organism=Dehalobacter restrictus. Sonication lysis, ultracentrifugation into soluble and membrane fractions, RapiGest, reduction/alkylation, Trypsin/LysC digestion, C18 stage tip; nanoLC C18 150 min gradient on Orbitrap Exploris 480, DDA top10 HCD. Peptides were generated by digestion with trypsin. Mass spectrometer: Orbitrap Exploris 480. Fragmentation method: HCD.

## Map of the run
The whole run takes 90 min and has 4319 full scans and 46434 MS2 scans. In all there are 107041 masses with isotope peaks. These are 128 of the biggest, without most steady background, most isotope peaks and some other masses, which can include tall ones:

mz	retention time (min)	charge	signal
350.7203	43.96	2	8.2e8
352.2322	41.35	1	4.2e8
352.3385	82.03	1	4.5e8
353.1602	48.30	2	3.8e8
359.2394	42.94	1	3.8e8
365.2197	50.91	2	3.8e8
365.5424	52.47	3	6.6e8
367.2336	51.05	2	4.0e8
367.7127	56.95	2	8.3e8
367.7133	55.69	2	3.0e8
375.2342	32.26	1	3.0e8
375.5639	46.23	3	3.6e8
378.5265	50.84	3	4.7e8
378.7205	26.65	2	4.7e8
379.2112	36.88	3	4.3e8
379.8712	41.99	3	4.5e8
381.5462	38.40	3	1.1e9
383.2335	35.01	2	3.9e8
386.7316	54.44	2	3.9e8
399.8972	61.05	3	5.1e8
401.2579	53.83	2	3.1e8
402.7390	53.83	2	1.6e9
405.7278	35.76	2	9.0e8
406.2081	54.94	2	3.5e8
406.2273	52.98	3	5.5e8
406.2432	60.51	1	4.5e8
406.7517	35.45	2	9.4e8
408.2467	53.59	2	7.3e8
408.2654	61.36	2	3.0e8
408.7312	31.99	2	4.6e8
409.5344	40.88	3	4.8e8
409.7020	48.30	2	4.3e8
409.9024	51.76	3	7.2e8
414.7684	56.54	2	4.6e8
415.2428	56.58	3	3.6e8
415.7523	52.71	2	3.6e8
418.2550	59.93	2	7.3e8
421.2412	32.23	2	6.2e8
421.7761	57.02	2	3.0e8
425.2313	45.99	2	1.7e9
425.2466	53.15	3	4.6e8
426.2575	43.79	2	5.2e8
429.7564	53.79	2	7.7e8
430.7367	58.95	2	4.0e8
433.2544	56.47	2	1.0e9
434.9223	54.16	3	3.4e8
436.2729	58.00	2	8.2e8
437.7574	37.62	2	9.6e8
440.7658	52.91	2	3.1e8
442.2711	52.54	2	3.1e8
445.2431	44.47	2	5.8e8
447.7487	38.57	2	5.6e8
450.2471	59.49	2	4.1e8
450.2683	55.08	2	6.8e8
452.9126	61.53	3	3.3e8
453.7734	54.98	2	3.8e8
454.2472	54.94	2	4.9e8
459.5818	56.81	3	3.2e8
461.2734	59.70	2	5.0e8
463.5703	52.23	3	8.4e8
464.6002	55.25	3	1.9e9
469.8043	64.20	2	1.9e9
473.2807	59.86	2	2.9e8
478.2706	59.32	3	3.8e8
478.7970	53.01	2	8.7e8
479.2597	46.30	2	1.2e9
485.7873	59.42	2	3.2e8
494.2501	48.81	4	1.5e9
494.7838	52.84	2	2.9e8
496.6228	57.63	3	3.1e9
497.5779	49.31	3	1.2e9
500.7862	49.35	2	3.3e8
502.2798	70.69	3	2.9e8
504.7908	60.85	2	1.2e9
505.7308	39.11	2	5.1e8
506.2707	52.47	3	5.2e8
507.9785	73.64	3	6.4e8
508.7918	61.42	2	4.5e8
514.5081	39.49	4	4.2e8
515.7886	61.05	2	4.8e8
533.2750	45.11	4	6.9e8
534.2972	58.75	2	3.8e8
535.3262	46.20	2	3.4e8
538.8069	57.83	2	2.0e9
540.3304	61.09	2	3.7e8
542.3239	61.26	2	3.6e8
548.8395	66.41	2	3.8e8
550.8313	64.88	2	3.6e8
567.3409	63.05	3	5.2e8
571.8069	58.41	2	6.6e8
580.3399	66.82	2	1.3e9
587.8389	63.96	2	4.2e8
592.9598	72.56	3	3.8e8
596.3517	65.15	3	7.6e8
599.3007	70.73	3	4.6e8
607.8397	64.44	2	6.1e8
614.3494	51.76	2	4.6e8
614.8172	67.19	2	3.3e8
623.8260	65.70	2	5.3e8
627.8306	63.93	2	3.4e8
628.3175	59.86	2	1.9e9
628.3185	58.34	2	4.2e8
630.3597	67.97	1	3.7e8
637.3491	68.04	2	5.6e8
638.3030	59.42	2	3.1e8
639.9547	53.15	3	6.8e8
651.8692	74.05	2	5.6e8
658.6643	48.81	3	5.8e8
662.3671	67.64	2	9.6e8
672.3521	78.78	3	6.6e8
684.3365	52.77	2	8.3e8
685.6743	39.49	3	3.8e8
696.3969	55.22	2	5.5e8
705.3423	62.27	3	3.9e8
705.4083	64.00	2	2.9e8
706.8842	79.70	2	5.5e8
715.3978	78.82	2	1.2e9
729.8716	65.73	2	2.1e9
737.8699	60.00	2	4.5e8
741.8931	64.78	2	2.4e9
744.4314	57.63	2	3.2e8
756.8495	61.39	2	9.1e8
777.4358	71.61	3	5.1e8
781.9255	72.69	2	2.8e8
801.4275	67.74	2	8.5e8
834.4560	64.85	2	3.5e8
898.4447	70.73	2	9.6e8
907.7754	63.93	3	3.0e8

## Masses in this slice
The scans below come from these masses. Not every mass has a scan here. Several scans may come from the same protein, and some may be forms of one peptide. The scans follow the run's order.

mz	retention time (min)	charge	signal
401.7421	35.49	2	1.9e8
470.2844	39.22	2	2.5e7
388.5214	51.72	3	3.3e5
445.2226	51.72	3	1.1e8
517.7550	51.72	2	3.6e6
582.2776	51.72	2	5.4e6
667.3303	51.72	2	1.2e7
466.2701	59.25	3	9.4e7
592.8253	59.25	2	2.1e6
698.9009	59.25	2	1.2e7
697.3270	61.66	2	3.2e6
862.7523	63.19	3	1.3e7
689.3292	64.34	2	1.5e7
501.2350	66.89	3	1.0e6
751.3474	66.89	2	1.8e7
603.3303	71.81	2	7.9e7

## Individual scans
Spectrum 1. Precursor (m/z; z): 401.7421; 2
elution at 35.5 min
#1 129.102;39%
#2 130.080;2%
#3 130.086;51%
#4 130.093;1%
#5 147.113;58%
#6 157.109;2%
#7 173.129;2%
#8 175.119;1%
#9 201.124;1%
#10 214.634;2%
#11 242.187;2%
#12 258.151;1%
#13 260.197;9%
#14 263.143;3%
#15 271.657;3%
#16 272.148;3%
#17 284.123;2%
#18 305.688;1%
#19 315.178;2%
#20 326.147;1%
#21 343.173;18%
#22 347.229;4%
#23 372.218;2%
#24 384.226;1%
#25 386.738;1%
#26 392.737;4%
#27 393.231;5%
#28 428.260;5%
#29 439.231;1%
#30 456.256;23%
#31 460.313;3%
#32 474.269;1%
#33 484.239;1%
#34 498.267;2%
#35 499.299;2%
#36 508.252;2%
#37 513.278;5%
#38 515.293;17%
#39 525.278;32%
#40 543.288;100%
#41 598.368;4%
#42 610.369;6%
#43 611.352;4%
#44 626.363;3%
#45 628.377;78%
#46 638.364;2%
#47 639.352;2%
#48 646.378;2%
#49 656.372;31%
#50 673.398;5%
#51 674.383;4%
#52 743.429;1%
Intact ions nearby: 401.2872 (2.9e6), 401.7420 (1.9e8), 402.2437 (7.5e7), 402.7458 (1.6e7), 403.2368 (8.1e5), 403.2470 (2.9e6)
Possible sequences:
1) RGEISIK (highly likely)
From: Lysine--tRNA ligase (lysS, A0A857DGK2)
Labelled peaks: y1-H2O 129.102 | y1-NH3 130.086 | y1 147.113 | int(IS-CO) 173.129 | int(IS) 201.124 | y2-H2O 242.187 | y2 260.197 | b5-H2O++ 263.143 | b5++ 272.148 | a3 315.178 | b3-NH3 326.147 | b3 343.173 | y3 347.229 | precursor-H2O++ 392.737 | precursor-NH3++ 393.231 | a4 428.260 | b4-NH3 439.231 | b4 456.256 | y4 460.313 | a5 515.293 | b5-H2O 525.278 | b5 543.288 | a6 628.377 | b6-H2O 638.364 | b6-NH3 639.352 | y6 646.378 | b6 656.372

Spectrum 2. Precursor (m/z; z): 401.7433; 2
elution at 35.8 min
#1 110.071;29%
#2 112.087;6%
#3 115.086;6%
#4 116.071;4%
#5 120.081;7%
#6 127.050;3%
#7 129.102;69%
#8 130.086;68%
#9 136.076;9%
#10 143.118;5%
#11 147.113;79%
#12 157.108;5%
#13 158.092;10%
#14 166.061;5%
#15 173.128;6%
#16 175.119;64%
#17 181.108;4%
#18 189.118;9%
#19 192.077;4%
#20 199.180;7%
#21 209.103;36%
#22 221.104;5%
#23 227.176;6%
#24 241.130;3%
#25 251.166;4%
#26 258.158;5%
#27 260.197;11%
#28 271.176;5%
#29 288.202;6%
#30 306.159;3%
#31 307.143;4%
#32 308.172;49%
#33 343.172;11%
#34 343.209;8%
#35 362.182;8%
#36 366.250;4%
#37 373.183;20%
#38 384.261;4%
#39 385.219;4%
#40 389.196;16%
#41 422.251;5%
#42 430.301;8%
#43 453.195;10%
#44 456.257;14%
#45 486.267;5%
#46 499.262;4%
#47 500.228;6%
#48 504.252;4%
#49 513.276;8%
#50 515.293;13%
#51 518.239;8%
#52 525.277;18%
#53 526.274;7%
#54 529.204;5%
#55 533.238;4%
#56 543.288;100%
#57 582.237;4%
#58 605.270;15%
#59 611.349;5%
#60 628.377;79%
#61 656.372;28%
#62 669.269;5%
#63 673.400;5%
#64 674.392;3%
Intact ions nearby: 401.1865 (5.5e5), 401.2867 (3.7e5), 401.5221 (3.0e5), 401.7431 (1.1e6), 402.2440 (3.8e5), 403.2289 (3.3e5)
Same precursor as scan 1 and at about the same time. Shared peaks include that scan's b3, b4, b5, b6, y1 and y2.
Possible sequences:
1) RGEISIK (highly likely)
From: Lysine--tRNA ligase (lysS, A0A857DGK2)
Labelled peaks: immonium R-NH3 112.087 | y1-H2O 129.102 | y1-NH3 130.086 | y1 147.113 | y2 260.197 | b3 343.172 | b4 456.257 | a5 515.293 | b5-H2O 525.277 | b5 543.288 | a6 628.377 | b6 656.372

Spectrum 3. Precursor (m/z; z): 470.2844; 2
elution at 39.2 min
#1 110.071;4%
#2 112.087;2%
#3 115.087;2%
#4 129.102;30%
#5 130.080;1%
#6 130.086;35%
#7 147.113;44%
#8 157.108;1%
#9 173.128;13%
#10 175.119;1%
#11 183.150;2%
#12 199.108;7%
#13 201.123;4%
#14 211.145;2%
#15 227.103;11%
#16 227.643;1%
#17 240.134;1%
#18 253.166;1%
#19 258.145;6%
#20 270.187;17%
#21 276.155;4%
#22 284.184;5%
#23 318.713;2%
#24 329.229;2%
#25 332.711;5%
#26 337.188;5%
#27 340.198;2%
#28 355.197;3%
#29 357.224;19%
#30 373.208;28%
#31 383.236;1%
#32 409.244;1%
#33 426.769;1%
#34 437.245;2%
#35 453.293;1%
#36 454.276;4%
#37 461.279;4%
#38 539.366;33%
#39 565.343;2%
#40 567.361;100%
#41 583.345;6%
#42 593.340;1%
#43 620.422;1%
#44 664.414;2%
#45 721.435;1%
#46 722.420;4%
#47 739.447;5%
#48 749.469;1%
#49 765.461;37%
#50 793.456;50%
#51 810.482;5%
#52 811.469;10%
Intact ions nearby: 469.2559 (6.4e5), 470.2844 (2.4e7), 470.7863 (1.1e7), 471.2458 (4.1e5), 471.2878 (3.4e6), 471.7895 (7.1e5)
Possible sequences:
1) SLRPLPEK (almost certain)
From: Lysine--tRNA ligase (lysS, A0A857DGK2)
Labelled peaks: immonium R-NH3 112.087 | y1-H2O 129.102 | y1-NH3 130.086 | y1 147.113 | a2 173.128 | int(PL-CO) 183.150 | int(PE-CO) 199.108 | b2 201.123 | int(PL) 211.145 | int(PE) 227.103 | b4++ 227.643 | y2-H2O 258.145 | y2 276.155 | b5++ 284.184 | a3 329.229 | b6++ 332.711 | b3-NH3 340.198 | y3-H2O 355.197 | b3 357.224 | y3 373.208 | y7++ 426.769 | b4 454.276 | precursor-H2O++ 461.279 | a5 539.366 | b5 567.361 | y5 583.345 | b6 664.414 | y6-H2O 721.435 | y6-NH3 722.420 | y6 739.447 | a7 765.461 | b7 793.456

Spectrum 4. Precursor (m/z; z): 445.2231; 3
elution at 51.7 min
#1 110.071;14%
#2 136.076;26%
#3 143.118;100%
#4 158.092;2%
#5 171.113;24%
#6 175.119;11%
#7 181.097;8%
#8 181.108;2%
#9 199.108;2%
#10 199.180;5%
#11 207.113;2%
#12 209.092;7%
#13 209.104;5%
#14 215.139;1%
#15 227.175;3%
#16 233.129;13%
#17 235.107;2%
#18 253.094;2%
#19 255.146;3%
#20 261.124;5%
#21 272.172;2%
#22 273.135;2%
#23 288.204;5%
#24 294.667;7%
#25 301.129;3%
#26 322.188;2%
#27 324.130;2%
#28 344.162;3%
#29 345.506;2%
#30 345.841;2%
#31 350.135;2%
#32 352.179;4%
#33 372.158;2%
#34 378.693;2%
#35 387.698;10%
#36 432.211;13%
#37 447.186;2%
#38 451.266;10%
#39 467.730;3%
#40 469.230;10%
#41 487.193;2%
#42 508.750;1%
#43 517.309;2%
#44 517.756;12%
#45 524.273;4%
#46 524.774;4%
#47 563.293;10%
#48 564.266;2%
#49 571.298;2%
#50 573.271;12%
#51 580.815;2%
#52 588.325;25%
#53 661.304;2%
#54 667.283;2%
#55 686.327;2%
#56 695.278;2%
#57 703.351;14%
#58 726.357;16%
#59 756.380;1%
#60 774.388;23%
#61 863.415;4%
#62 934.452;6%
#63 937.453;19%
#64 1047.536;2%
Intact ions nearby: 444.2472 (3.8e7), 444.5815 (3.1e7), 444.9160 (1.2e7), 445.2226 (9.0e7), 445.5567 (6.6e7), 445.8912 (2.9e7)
Possible sequences:
1) GIEPYADHYLR (almost certain)
From: Lysine--tRNA ligase (lysS, A0A857DGK2)
Labelled peaks: immonium H 110.071 | immonium Y 136.076 | a2 143.118 | y1-NH3 158.092 | b2 171.113 | y1 175.119 | int(YA-CO) 207.113 | int(PY-CO) 233.129 | int(YA) 235.107 | int(DH) 253.094 | int(PY) 261.124 | int(HY-CO) 273.135 | y2 288.204 | y4++ 294.667 | int(HY) 301.129 | int(ADH) 324.130 | y8+++ 345.506 | y8+++ 13C 345.841 | int(YAD) 350.135 | y5++ 352.179 | y6-H2O++ 378.693 | y6++ 387.698 | int(PYAD) 447.186 | y3 451.266 | y7++ 469.230 | int(YADH) 487.193 | y8-H2O++ 508.750 | y8++ 517.756 | y4-NH3 571.298 | y9-H2O++ 573.271 | y4 588.325 | y5-NH3 686.327 | y5 703.351 | y6-H2O 756.380 | y6 774.388 | y7 937.453

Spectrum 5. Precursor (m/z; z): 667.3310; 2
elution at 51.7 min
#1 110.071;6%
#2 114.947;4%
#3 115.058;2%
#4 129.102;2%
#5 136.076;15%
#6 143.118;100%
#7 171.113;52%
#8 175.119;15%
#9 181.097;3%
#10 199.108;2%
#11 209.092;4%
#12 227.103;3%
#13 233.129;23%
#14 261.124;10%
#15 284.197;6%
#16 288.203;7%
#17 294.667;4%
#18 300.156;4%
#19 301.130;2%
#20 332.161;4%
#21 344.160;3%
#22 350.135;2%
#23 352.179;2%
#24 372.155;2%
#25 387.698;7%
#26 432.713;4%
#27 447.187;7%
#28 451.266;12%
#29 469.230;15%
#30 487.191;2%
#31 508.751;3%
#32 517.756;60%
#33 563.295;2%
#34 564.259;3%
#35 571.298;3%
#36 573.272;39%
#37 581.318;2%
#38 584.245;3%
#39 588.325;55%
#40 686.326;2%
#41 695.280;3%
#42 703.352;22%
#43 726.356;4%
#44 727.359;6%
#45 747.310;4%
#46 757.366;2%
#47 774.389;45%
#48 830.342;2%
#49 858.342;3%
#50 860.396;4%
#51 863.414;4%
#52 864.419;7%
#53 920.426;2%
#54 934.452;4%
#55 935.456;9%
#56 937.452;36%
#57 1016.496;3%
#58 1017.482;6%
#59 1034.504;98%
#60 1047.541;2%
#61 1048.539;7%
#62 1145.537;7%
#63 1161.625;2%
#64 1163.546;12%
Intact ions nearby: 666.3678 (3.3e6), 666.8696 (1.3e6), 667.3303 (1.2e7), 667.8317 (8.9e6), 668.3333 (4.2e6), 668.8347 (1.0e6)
The same neutral mass as scan 4, at another charge and at about the same time. Shared peaks include scan 4's y4, y5, y5++, y6, y6++, y7, y7++ and y8++.
Possible sequences:
1) GIEPYADHYLR (almost certain)
From: Lysine--tRNA ligase (lysS, A0A857DGK2)
Labelled peaks: immonium H 110.071 | immonium Y 136.076 | a2 143.118 | b2 171.113 | y1 175.119 | int(EP-CO) 199.108 | int(EP-H2O) 209.092 | int(EP) 227.103 | int(PY-CO) 233.129 | int(PY) 261.124 | y2 288.203 | b3 300.156 | int(HY) 301.130 | int(PYA) 332.161 | int(YAD) 350.135 | y5++ 352.179 | y6++ 387.698 | int(PYAD) 447.187 | y3 451.266 | y7++ 469.230 | int(YADH) 487.191 | y8-H2O++ 508.751 | y8++ 517.756 | y4-NH3 571.298 | y9-H2O++ 573.272 | int(PYADH) 584.245 | y4 588.325 | y5-NH3 686.326 | y5 703.352 | int(PYADHY) 747.310 | y6-NH3 757.366 | y6 774.389 | y7-NH3 920.426 | y7 937.452 | y8-H2O 1016.496 | y8-NH3 1017.482 | y8 1034.504 | y9-H2O 1145.537 | y9 1163.546
Another precursor seems to contribute: AVILAHYYQPR, charge 2, m/z 665.87; its peaks: b3 284.197 | y4 563.295 | y5 726.356 | y6 863.414 | y7 934.452 | y8 1047.541

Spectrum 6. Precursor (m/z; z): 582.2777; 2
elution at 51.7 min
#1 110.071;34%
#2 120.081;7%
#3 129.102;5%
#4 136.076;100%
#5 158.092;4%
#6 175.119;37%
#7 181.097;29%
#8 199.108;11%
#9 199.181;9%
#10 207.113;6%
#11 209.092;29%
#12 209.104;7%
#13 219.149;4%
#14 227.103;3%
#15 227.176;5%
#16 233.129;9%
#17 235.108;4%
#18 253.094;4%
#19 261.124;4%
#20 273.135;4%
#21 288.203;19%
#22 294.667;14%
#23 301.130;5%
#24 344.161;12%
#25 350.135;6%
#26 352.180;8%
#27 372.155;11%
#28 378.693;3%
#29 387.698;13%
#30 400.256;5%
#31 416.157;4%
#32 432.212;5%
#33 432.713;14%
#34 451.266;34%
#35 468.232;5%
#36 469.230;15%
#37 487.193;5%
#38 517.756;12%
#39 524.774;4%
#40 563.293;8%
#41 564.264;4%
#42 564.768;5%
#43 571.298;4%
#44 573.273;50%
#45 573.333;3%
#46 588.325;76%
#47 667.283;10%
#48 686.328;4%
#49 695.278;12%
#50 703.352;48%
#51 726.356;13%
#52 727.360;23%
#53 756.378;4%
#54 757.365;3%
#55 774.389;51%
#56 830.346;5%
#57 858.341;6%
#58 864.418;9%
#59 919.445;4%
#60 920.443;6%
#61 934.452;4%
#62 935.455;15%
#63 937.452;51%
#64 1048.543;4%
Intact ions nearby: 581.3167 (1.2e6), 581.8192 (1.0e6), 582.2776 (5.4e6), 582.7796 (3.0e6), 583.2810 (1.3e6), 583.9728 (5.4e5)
Compared with scan 5, the neutral mass is about 170.11 Da lighter. The two peak together, so the shorter may have broken off the longer in the ion source. Recurring here: scan 5's y4, y5, y5++, y6, y6++, y7, y7++ and y8++.
Possible sequences:
1) EPYADHYLR (almost certain)
From: Lysine--tRNA ligase (lysS, A0A857DGK2)
Labelled peaks: immonium H 110.071 | immonium Y 136.076 | y1-NH3 158.092 | y1 175.119 | a2 199.108 | int(YA-CO) 207.113 | b2-H2O 209.092 | b2 227.103 | int(PY-CO) 233.129 | int(YA) 235.108 | int(DH) 253.094 | int(PY) 261.124 | int(HY-CO) 273.135 | y2 288.203 | y4++ 294.667 | int(HY) 301.130 | int(YAD) 350.135 | y5++ 352.180 | b3-H2O 372.155 | y6-H2O++ 378.693 | y6++ 387.698 | int(DHY) 416.157 | y3 451.266 | y7++ 469.230 | int(YADH) 487.193 | y8++ 517.756 | y4-NH3 571.298 | precursor-H2O++ 573.273 | y4 588.325 | y5-NH3 686.328 | b6-H2O 695.278 | y5 703.352 | y6-H2O 756.378 | y6-NH3 757.365 | y6 774.389 | b7-H2O 858.341 | y7-H2O 919.445 | y7 937.452

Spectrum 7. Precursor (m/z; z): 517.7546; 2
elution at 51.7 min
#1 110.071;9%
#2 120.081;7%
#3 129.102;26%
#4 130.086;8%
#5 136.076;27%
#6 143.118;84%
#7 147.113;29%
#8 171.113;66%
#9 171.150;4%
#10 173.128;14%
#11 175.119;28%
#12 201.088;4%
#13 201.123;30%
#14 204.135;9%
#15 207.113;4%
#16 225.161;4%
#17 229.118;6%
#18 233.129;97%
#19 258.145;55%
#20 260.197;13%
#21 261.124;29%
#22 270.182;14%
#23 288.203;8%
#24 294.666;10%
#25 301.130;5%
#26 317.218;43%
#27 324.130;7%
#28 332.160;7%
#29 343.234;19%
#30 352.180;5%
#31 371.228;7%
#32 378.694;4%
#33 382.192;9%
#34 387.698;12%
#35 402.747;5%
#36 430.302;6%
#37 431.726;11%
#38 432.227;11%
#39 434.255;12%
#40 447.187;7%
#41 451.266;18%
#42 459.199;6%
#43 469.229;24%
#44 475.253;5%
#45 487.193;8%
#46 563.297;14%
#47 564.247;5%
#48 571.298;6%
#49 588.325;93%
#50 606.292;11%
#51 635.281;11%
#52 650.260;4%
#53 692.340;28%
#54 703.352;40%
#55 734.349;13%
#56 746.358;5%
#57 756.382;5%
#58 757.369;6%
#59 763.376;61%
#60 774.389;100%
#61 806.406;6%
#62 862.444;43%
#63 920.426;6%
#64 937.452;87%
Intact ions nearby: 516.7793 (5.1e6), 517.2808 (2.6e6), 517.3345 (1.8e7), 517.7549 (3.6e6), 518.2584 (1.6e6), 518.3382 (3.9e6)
Against scan 6, this peptide measures about 129.05 Da lighter. The two peak together, so the shorter may have broken off the longer in the ion source. Shared peaks include scan 6's y4, y4++, y5, y5++, y6, y6++, y7 and y7++.
Possible sequences:
1) PYADHYLR (almost certain)
From: Lysine--tRNA ligase (lysS, A0A857DGK2)
Labelled peaks: immonium H 110.071 | immonium Y 136.076 | y1 175.119 | a2 233.129 | b2 261.124 | y2 288.203 | y4++ 294.666 | int(HY) 301.130 | int(ADH) 324.130 | b3 332.160 | y5++ 352.180 | y6-H2O++ 378.694 | y6++ 387.698 | b4 447.187 | y3 451.266 | y7++ 469.229 | int(YADH) 487.193 | y4-NH3 571.298 | y4 588.325 | y5 703.352 | y6-H2O 756.382 | y6-NH3 757.369 | y6 774.389 | y7-NH3 920.426 | y7 937.452

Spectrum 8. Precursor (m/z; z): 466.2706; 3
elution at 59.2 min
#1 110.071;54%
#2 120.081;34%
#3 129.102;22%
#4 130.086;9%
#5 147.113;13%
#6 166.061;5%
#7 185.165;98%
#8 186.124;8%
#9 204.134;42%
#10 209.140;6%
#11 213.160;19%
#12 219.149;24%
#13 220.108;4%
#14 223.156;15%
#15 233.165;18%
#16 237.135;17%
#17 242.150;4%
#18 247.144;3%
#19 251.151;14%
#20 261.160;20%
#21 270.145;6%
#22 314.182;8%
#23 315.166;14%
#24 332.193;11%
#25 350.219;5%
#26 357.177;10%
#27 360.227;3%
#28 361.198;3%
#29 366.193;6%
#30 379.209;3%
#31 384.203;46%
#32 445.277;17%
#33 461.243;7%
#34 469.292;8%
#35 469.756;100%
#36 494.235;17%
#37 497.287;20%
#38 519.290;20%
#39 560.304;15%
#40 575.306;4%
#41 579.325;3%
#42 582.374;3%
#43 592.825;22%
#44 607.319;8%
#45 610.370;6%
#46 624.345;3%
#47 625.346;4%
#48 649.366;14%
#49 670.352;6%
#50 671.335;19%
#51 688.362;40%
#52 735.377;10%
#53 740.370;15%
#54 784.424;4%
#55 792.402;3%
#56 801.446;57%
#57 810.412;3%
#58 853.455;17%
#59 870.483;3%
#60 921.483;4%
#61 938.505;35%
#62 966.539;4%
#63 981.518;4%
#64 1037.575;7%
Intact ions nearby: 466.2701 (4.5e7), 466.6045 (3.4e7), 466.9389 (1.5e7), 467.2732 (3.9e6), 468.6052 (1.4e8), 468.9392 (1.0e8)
Possible sequences:
1) VLFVHIQDLQGK (almost certain)
From: Lysine--tRNA ligase (lysS, A0A857DGK2)
Labelled peaks: immonium H 110.071 | immonium F 120.081 | y1-H2O 129.102 | y1-NH3 130.086 | y1 147.113 | a2 185.165 | y2-H2O 186.124 | y2 204.134 | int(VH-CO) 209.140 | b2 213.160 | int(FV-CO) 219.149 | int(HI-CO) 223.156 | int(LF-CO) 233.165 | int(VH) 237.135 | int(IQ) 242.150 | int(FV) 247.144 | int(HI) 251.151 | int(LF) 261.160 | y3-H2O 314.182 | y3-NH3 315.166 | y3 332.193 | int(VHI) 350.219 | int(IQD) 357.177 | b3 360.227 | int(HIQ) 379.209 | int(FVH) 384.203 | y4 445.277 | y8-NH3++ 461.243 | y8++ 469.756 | int(HIQD) 494.235 | int(LFVH) 497.287 | y9++ 519.290 | y5 560.304 | y10++ 592.825 | y11++ 649.366 | y6-H2O 670.352 | y6-NH3 671.335 | y6 688.362 | y7-NH3 784.424 | y7 801.446 | y8-NH3 921.483 | y8 938.505 | y9 1037.575

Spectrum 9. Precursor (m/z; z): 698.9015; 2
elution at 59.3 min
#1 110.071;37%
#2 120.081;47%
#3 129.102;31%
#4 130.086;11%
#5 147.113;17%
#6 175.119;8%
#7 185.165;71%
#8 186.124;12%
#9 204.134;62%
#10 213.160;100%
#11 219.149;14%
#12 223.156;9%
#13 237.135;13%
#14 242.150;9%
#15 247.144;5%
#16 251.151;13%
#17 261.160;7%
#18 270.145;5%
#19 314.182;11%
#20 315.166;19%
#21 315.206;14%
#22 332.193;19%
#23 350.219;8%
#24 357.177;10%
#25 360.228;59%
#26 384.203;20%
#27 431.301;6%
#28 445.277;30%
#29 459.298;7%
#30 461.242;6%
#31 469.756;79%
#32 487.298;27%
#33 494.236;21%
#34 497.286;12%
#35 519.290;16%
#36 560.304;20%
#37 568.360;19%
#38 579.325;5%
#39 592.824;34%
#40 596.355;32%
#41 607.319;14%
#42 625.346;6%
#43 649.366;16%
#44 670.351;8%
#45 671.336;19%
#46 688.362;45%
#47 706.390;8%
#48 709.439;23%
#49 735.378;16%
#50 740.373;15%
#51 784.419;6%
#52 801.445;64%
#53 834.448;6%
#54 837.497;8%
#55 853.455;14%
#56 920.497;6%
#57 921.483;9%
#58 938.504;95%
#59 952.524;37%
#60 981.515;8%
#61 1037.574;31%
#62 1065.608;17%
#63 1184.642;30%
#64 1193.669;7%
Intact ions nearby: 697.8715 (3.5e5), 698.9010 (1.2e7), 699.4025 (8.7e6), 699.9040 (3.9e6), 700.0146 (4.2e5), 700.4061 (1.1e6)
Same neutral mass as scan 8, in a different charge state and at about the same time. Shared peaks include that scan's y6, y7, y8, y8++, y9, y9++, y10++ and y11++.
Possible sequences:
1) VLFVHIQDLQGK (almost certain)
From: Lysine--tRNA ligase (lysS, A0A857DGK2)
Labelled peaks: immonium H 110.071 | immonium F 120.081 | y1-H2O 129.102 | y1-NH3 130.086 | y1 147.113 | a2 185.165 | y2-H2O 186.124 | y2 204.134 | b2 213.160 | int(FV-CO) 219.149 | int(HI-CO) 223.156 | int(VH) 237.135 | int(IQ) 242.150 | int(FV) 247.144 | int(HI) 251.151 | int(LF) 261.160 | y3-H2O 314.182 | y3-NH3 315.166 | y3 332.193 | int(VHI) 350.219 | int(IQD) 357.177 | b3 360.228 | int(FVH) 384.203 | a4 431.301 | y4 445.277 | b4 459.298 | y8-NH3++ 461.242 | y8++ 469.756 | int(HIQD) 494.236 | int(LFVH) 497.286 | y9++ 519.290 | y5 560.304 | a5 568.360 | y10++ 592.824 | b5 596.355 | y11++ 649.366 | y6-H2O 670.351 | y6-NH3 671.336 | y6 688.362 | b6 709.439 | y7-NH3 784.419 | y7 801.445 | b7 837.497 | y8-H2O 920.497 | y8-NH3 921.483 | y8 938.504 | b8 952.524 | y9 1037.574 | b9 1065.608 | y10 1184.642 | b10 1193.669

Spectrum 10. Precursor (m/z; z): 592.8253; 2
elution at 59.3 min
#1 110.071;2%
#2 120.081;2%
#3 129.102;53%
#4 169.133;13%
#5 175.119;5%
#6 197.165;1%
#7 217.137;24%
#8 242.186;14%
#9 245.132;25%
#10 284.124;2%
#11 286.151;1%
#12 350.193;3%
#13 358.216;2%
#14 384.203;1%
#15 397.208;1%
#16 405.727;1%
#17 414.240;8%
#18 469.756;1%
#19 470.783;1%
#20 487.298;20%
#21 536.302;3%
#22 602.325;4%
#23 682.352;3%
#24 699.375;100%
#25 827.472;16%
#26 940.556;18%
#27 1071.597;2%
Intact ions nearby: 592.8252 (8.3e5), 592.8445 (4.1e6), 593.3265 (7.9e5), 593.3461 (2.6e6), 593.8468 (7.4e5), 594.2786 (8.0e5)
Possible sequences:
1) FVHIQDLQGK (about even)
From: Lysine--tRNA ligase (lysS, A0A857DGK2), if the peptide is right
Labelled peaks: immonium H 110.071 | immonium F 120.081 | y1-H2O 129.102 | b3 384.203 | y8++ 469.756

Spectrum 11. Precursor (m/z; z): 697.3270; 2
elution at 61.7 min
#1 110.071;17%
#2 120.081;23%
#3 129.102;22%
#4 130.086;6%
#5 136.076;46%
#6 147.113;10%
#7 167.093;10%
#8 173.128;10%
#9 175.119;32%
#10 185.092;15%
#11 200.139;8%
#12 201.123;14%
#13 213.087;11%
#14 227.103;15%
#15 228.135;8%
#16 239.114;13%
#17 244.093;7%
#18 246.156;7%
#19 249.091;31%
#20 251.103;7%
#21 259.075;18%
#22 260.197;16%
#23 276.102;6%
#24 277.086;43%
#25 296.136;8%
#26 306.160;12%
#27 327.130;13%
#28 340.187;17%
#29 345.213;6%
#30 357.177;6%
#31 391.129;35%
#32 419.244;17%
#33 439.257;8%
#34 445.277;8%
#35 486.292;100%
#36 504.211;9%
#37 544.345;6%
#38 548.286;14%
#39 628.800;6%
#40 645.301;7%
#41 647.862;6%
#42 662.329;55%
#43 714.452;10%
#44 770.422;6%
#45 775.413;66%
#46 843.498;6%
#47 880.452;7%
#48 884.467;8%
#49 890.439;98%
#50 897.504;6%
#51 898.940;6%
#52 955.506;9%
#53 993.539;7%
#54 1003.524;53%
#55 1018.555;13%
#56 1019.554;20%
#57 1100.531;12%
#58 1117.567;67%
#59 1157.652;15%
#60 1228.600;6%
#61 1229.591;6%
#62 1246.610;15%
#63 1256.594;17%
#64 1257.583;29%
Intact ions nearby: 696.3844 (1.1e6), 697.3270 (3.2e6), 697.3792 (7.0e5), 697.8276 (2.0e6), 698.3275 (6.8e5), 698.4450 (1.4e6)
Possible sequences:
1) M[Oxidation]ENLDINELMR (almost certain)
From: Lysine--tRNA ligase (lysS, A0A857DGK2)
Labelled peaks: y1 175.119 | int(NL-CO) 200.139 | b2-CH4SO 213.087 | int(NL) 228.135 | int(EN) 244.093 | a2 249.091 | b2-H2O 259.075 | b2 277.086 | y2 306.160 | b3-CH4SO 327.130 | int(ENL) 357.177 | b3 391.129 | y3 419.244 | b4 504.211 | y4 548.286 | y5-NH3 645.301 | y5 662.329 | y6 775.413 | y7 890.439 | y8 1003.524 | y9-NH3 1100.531 | y9 1117.567 | y10-H2O 1228.600 | y10-NH3 1229.591 | y10 1246.610
Another precursor seems to contribute: KPLIGSATEANYEAVVNLAK, charge 3, m/z 696.72; its peaks: y1 147.113 | y4 445.277 | y5 544.345 | y7 714.452 | y8 843.498 | b9 897.504

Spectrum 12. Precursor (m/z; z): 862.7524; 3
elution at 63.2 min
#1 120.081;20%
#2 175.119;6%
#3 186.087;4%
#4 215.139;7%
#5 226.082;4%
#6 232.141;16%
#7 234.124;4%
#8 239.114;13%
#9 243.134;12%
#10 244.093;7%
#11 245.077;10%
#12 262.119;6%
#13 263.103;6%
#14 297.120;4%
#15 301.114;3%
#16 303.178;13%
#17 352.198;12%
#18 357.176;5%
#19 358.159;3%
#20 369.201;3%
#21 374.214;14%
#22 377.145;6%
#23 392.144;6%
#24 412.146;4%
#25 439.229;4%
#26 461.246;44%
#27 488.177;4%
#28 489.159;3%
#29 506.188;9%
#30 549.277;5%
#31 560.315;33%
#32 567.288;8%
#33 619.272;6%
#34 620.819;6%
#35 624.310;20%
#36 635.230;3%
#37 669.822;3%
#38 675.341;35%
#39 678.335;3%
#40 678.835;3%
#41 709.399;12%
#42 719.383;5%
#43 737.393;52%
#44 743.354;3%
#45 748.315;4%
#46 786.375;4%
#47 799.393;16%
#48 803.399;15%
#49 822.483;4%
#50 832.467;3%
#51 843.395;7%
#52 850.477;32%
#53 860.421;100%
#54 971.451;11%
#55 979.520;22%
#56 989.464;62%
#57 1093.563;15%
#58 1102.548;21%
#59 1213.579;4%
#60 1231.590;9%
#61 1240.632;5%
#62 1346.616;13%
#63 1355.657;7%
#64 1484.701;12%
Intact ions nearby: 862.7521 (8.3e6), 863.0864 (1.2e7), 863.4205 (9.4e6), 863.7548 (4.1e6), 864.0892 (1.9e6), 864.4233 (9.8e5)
Possible sequences:
1) THLSQGIIENFDELEGQDVSAAGR (almost certain)
From: Lysine--tRNA ligase (lysS, A0A857DGK2)
Labelled peaks: immonium F 120.081 | y1 175.119 | int(QG) 186.087 | int(IE-CO) 215.139 | int(EN-H2O) 226.082 | y2 232.141 | int(NF-CO) 234.124 | b2 239.114 | int(IE) 243.134 | int(EN) 244.093 | int(DE) 245.077 | int(NF) 262.119 | int(FD) 263.103 | int(GQD) 301.114 | y3 303.178 | b3 352.198 | int(IEN) 357.176 | int(DEL) 358.159 | b7++ 369.201 | y4 374.214 | int(NFD) 377.145 | int(FDE) 392.144 | b4 439.229 | y5 461.246 | int(ENFD) 506.188 | b5-H2O 549.277 | y6 560.315 | b5 567.288 | b11++ 620.819 | b6 624.310 | b12-NH3++ 669.822 | y7 675.341 | b12++ 678.335 | b12++ 13C 678.835 | a7 709.399 | b7-H2O 719.383 | b7 737.393 | y8-NH3 786.375 | b14++ 799.393 | y8 803.399 | a8 822.483 | b8-H2O 832.467 | y9-NH3 843.395 | b8 850.477 | y9 860.421 | y10-H2O 971.451 | b9 979.520 | y10 989.464 | b10 1093.563 | y11 1102.548 | y12-H2O 1213.579 | y12 1231.590 | b11 1240.632 | y13 1346.616 | b12 1355.657 | b13 1484.701

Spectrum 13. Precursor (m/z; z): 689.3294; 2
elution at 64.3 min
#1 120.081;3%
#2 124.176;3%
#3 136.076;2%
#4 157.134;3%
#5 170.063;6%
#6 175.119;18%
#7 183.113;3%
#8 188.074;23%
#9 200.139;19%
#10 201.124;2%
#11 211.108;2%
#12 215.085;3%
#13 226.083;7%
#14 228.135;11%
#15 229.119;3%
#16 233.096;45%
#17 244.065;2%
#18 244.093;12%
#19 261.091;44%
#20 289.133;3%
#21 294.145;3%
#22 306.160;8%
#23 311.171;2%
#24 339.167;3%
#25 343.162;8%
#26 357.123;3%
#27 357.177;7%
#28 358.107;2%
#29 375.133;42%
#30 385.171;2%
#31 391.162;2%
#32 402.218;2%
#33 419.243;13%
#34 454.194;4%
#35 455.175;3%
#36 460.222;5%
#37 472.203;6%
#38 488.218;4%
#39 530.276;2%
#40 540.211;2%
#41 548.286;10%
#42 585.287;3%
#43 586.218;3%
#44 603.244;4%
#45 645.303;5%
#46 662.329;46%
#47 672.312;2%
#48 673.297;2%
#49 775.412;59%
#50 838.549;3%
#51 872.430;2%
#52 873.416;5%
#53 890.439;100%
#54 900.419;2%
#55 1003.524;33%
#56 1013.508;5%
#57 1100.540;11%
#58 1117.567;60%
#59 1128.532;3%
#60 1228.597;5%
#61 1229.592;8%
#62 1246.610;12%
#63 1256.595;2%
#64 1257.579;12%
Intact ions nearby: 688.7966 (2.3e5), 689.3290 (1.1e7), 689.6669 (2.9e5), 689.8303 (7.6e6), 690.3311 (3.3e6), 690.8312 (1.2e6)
Compared with scan 11, this peptide measures about 16.00 Da lighter. Recurring here: that scan's y3, y4, y5, y6, y7, y8, y9 and y10. Moved by the same mass: that scan's b2 to 261.091, b3 to 375.133, b4 to 488.218.
Possible sequences:
1) MENLDINELMR (almost certain)
From: Lysine--tRNA ligase (lysS, A0A857DGK2)
Labelled peaks: y1 175.119 | int(NL-CO) 200.139 | int(LD-CO) 201.124 | int(EN-H2O) 226.083 | int(NL) 228.135 | int(LD) 229.119 | a2 233.096 | int(EN) 244.093 | b2 261.091 | y2-NH3 289.133 | y2 306.160 | int(ENL-H2O) 339.167 | int(NLD) 343.162 | b3-H2O 357.123 | int(ENL) 357.177 | b3-NH3 358.107 | b3 375.133 | y3-NH3 402.218 | y3 419.243 | a4 460.222 | int(ENLD) 472.203 | b4 488.218 | y4-H2O 530.276 | y4 548.286 | b5-NH3 586.218 | b5 603.244 | y5-NH3 645.303 | y5 662.329 | y6 775.412 | y7-H2O 872.430 | y7-NH3 873.416 | y7 890.439 | y8 1003.524 | y9-NH3 1100.540 | y9 1117.567 | y10-H2O 1228.597 | y10-NH3 1229.592 | y10 1246.610

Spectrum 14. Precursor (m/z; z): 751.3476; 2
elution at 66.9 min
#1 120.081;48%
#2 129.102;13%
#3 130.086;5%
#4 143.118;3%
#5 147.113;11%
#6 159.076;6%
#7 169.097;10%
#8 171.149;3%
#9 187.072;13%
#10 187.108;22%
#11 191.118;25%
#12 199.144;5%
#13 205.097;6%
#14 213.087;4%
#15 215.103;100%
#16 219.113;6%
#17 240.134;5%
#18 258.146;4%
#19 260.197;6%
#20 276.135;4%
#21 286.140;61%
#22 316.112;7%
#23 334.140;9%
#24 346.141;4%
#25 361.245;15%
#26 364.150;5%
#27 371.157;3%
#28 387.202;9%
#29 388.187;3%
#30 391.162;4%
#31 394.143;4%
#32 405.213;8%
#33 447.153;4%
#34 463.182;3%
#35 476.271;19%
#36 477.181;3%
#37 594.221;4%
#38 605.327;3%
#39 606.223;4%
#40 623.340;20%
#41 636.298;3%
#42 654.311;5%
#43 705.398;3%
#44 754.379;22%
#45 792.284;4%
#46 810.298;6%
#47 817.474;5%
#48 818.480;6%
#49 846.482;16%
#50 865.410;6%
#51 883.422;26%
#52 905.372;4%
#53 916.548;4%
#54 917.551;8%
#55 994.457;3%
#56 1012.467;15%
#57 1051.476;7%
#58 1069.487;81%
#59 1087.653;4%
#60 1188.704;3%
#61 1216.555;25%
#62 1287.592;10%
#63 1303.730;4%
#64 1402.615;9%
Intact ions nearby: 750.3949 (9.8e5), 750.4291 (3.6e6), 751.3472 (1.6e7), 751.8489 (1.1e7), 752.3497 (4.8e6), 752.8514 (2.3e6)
Possible sequences:
1) VDAFGEEMFDTIK (almost certain)
From: Lysine--tRNA ligase (lysS, A0A857DGK2)
Labelled peaks: immonium F 120.081 | y1-H2O 129.102 | y1-NH3 130.086 | y1 147.113 | int(DA-CO) 159.076 | int(DA) 187.072 | a2 187.108 | int(AF-CO) 191.118 | int(FG) 205.097 | b2 215.103 | int(AF) 219.113 | a3 258.146 | y2 260.197 | int(AFG) 276.135 | b3 286.140 | int(GEE) 316.112 | int(DAF) 334.140 | int(FDT-H2O) 346.141 | y3 361.245 | int(FDT) 364.150 | int(DAFG) 391.162 | int(MFD) 394.143 | int(GEEM) 447.153 | int(FGEE) 463.182 | y4 476.271 | y5-H2O 605.327 | y5 623.340 | y6 754.379 | y7-H2O 865.410 | y7 883.422 | y8-H2O 994.457 | y8 1012.467 | y9-H2O 1051.476 | y9 1069.487 | y10 1216.555 | y11 1287.592 | y12 1402.615

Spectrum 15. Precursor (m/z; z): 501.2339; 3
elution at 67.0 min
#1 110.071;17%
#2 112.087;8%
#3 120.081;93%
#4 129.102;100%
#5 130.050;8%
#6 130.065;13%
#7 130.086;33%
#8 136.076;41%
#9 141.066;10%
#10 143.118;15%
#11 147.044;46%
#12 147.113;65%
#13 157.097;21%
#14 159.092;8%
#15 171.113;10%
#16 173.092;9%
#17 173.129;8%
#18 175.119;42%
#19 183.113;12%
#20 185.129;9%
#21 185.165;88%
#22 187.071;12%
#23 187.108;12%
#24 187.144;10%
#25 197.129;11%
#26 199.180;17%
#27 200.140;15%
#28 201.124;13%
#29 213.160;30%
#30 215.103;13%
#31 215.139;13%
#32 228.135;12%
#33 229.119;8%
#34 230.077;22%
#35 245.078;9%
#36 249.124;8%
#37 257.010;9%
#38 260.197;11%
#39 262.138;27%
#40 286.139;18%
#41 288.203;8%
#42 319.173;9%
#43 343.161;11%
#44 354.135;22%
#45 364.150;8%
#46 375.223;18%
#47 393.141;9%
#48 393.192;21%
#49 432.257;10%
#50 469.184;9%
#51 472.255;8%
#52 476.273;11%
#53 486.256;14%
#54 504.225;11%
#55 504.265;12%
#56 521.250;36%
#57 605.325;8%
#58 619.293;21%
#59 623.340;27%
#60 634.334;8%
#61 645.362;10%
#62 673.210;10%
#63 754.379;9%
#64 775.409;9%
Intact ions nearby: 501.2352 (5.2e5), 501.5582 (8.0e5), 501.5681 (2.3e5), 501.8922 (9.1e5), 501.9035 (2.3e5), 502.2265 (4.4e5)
Same neutral mass as scan 14, at another charge and at about the same time. The peaks in common include that scan's b2, b3, y1, y2, y4, y5 and y6.
Possible sequences:
1) VDAFGEEMFDTIK (almost certain)
From: Lysine--tRNA ligase (lysS, A0A857DGK2)
Labelled peaks: immonium F 120.081 | y1-H2O 129.102 | y1-NH3 130.086 | y1 147.113 | a2 187.108 | b2 215.103 | y2 260.197 | b3 286.139 | int(FDT) 364.150 | y4 476.273 | y5-H2O 605.325 | y5 623.340 | y6 754.379

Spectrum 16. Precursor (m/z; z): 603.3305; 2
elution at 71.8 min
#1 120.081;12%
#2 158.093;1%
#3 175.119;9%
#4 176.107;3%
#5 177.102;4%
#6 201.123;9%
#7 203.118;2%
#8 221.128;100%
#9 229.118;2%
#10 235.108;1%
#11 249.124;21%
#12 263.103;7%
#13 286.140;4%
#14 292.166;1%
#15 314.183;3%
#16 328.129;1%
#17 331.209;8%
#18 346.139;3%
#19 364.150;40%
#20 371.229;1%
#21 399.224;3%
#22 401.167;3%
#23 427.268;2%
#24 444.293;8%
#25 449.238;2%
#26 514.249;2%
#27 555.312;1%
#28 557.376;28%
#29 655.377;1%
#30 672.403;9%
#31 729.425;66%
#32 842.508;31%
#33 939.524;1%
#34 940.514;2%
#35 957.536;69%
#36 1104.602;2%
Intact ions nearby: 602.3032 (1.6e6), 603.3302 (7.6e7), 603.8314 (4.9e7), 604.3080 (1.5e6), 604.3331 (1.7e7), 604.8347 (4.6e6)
Possible sequences:
1) TFDIGDIIGVR (almost certain)
From: Lysine--tRNA ligase (lysS, A0A857DGK2)
Labelled peaks: immonium F 120.081 | y1-NH3 158.093 | y1 175.119 | int(DI-CO) 201.123 | a2 221.128 | int(DI) 229.118 | int(FD-CO) 235.108 | b2 249.124 | int(FD) 263.103 | int(DIG) 286.140 | y3-NH3 314.183 | y3 331.209 | b3-H2O 346.139 | b3 364.150 | int(IGDI) 399.224 | int(DIGD) 401.167 | y4-NH3 427.268 | y4 444.293 | y5 557.376 | y6-NH3 655.377 | y6 672.403 | y7 729.425 | y8 842.508 | y9-H2O 939.524 | y9-NH3 940.514 | y9 957.536 | y10 1104.602

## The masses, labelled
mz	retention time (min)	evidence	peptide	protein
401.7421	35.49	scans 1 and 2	RGEISIK	lysS
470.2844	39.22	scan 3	SLRPLPEK	lysS
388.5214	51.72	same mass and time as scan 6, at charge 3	EPYADHYLR	lysS
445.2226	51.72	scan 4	GIEPYADHYLR	lysS
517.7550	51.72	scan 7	PYADHYLR	lysS
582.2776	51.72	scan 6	EPYADHYLR	lysS
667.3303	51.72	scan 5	GIEPYADHYLR	lysS
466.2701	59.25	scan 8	VLFVHIQDLQGK	lysS
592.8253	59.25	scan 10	FVHIQDLQGK (uncertain)	lysS, if the peptide is right
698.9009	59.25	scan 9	VLFVHIQDLQGK	lysS
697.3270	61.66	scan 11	M[Oxidation]ENLDINELMR	lysS
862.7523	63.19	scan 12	THLSQGIIENFDELEGQDVSAAGR	lysS
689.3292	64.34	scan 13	MENLDINELMR	lysS
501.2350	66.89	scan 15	VDAFGEEMFDTIK	lysS
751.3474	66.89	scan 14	VDAFGEEMFDTIK	lysS
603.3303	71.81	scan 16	TFDIGDIIGVR	lysS

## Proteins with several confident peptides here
- Scans 1, 2, 3, 4, 5, 6, 7, 8, 9, 11, 12, 13, 14, 15 and 16: 10 peptides of Lysine--tRNA ligase (lysS, A0A857DGK2). These scans cover residues 1-11, 24-58, 68-79, 86-109, 117-123 and 133-140 of its 489 residues. Scan 10 may belong here too.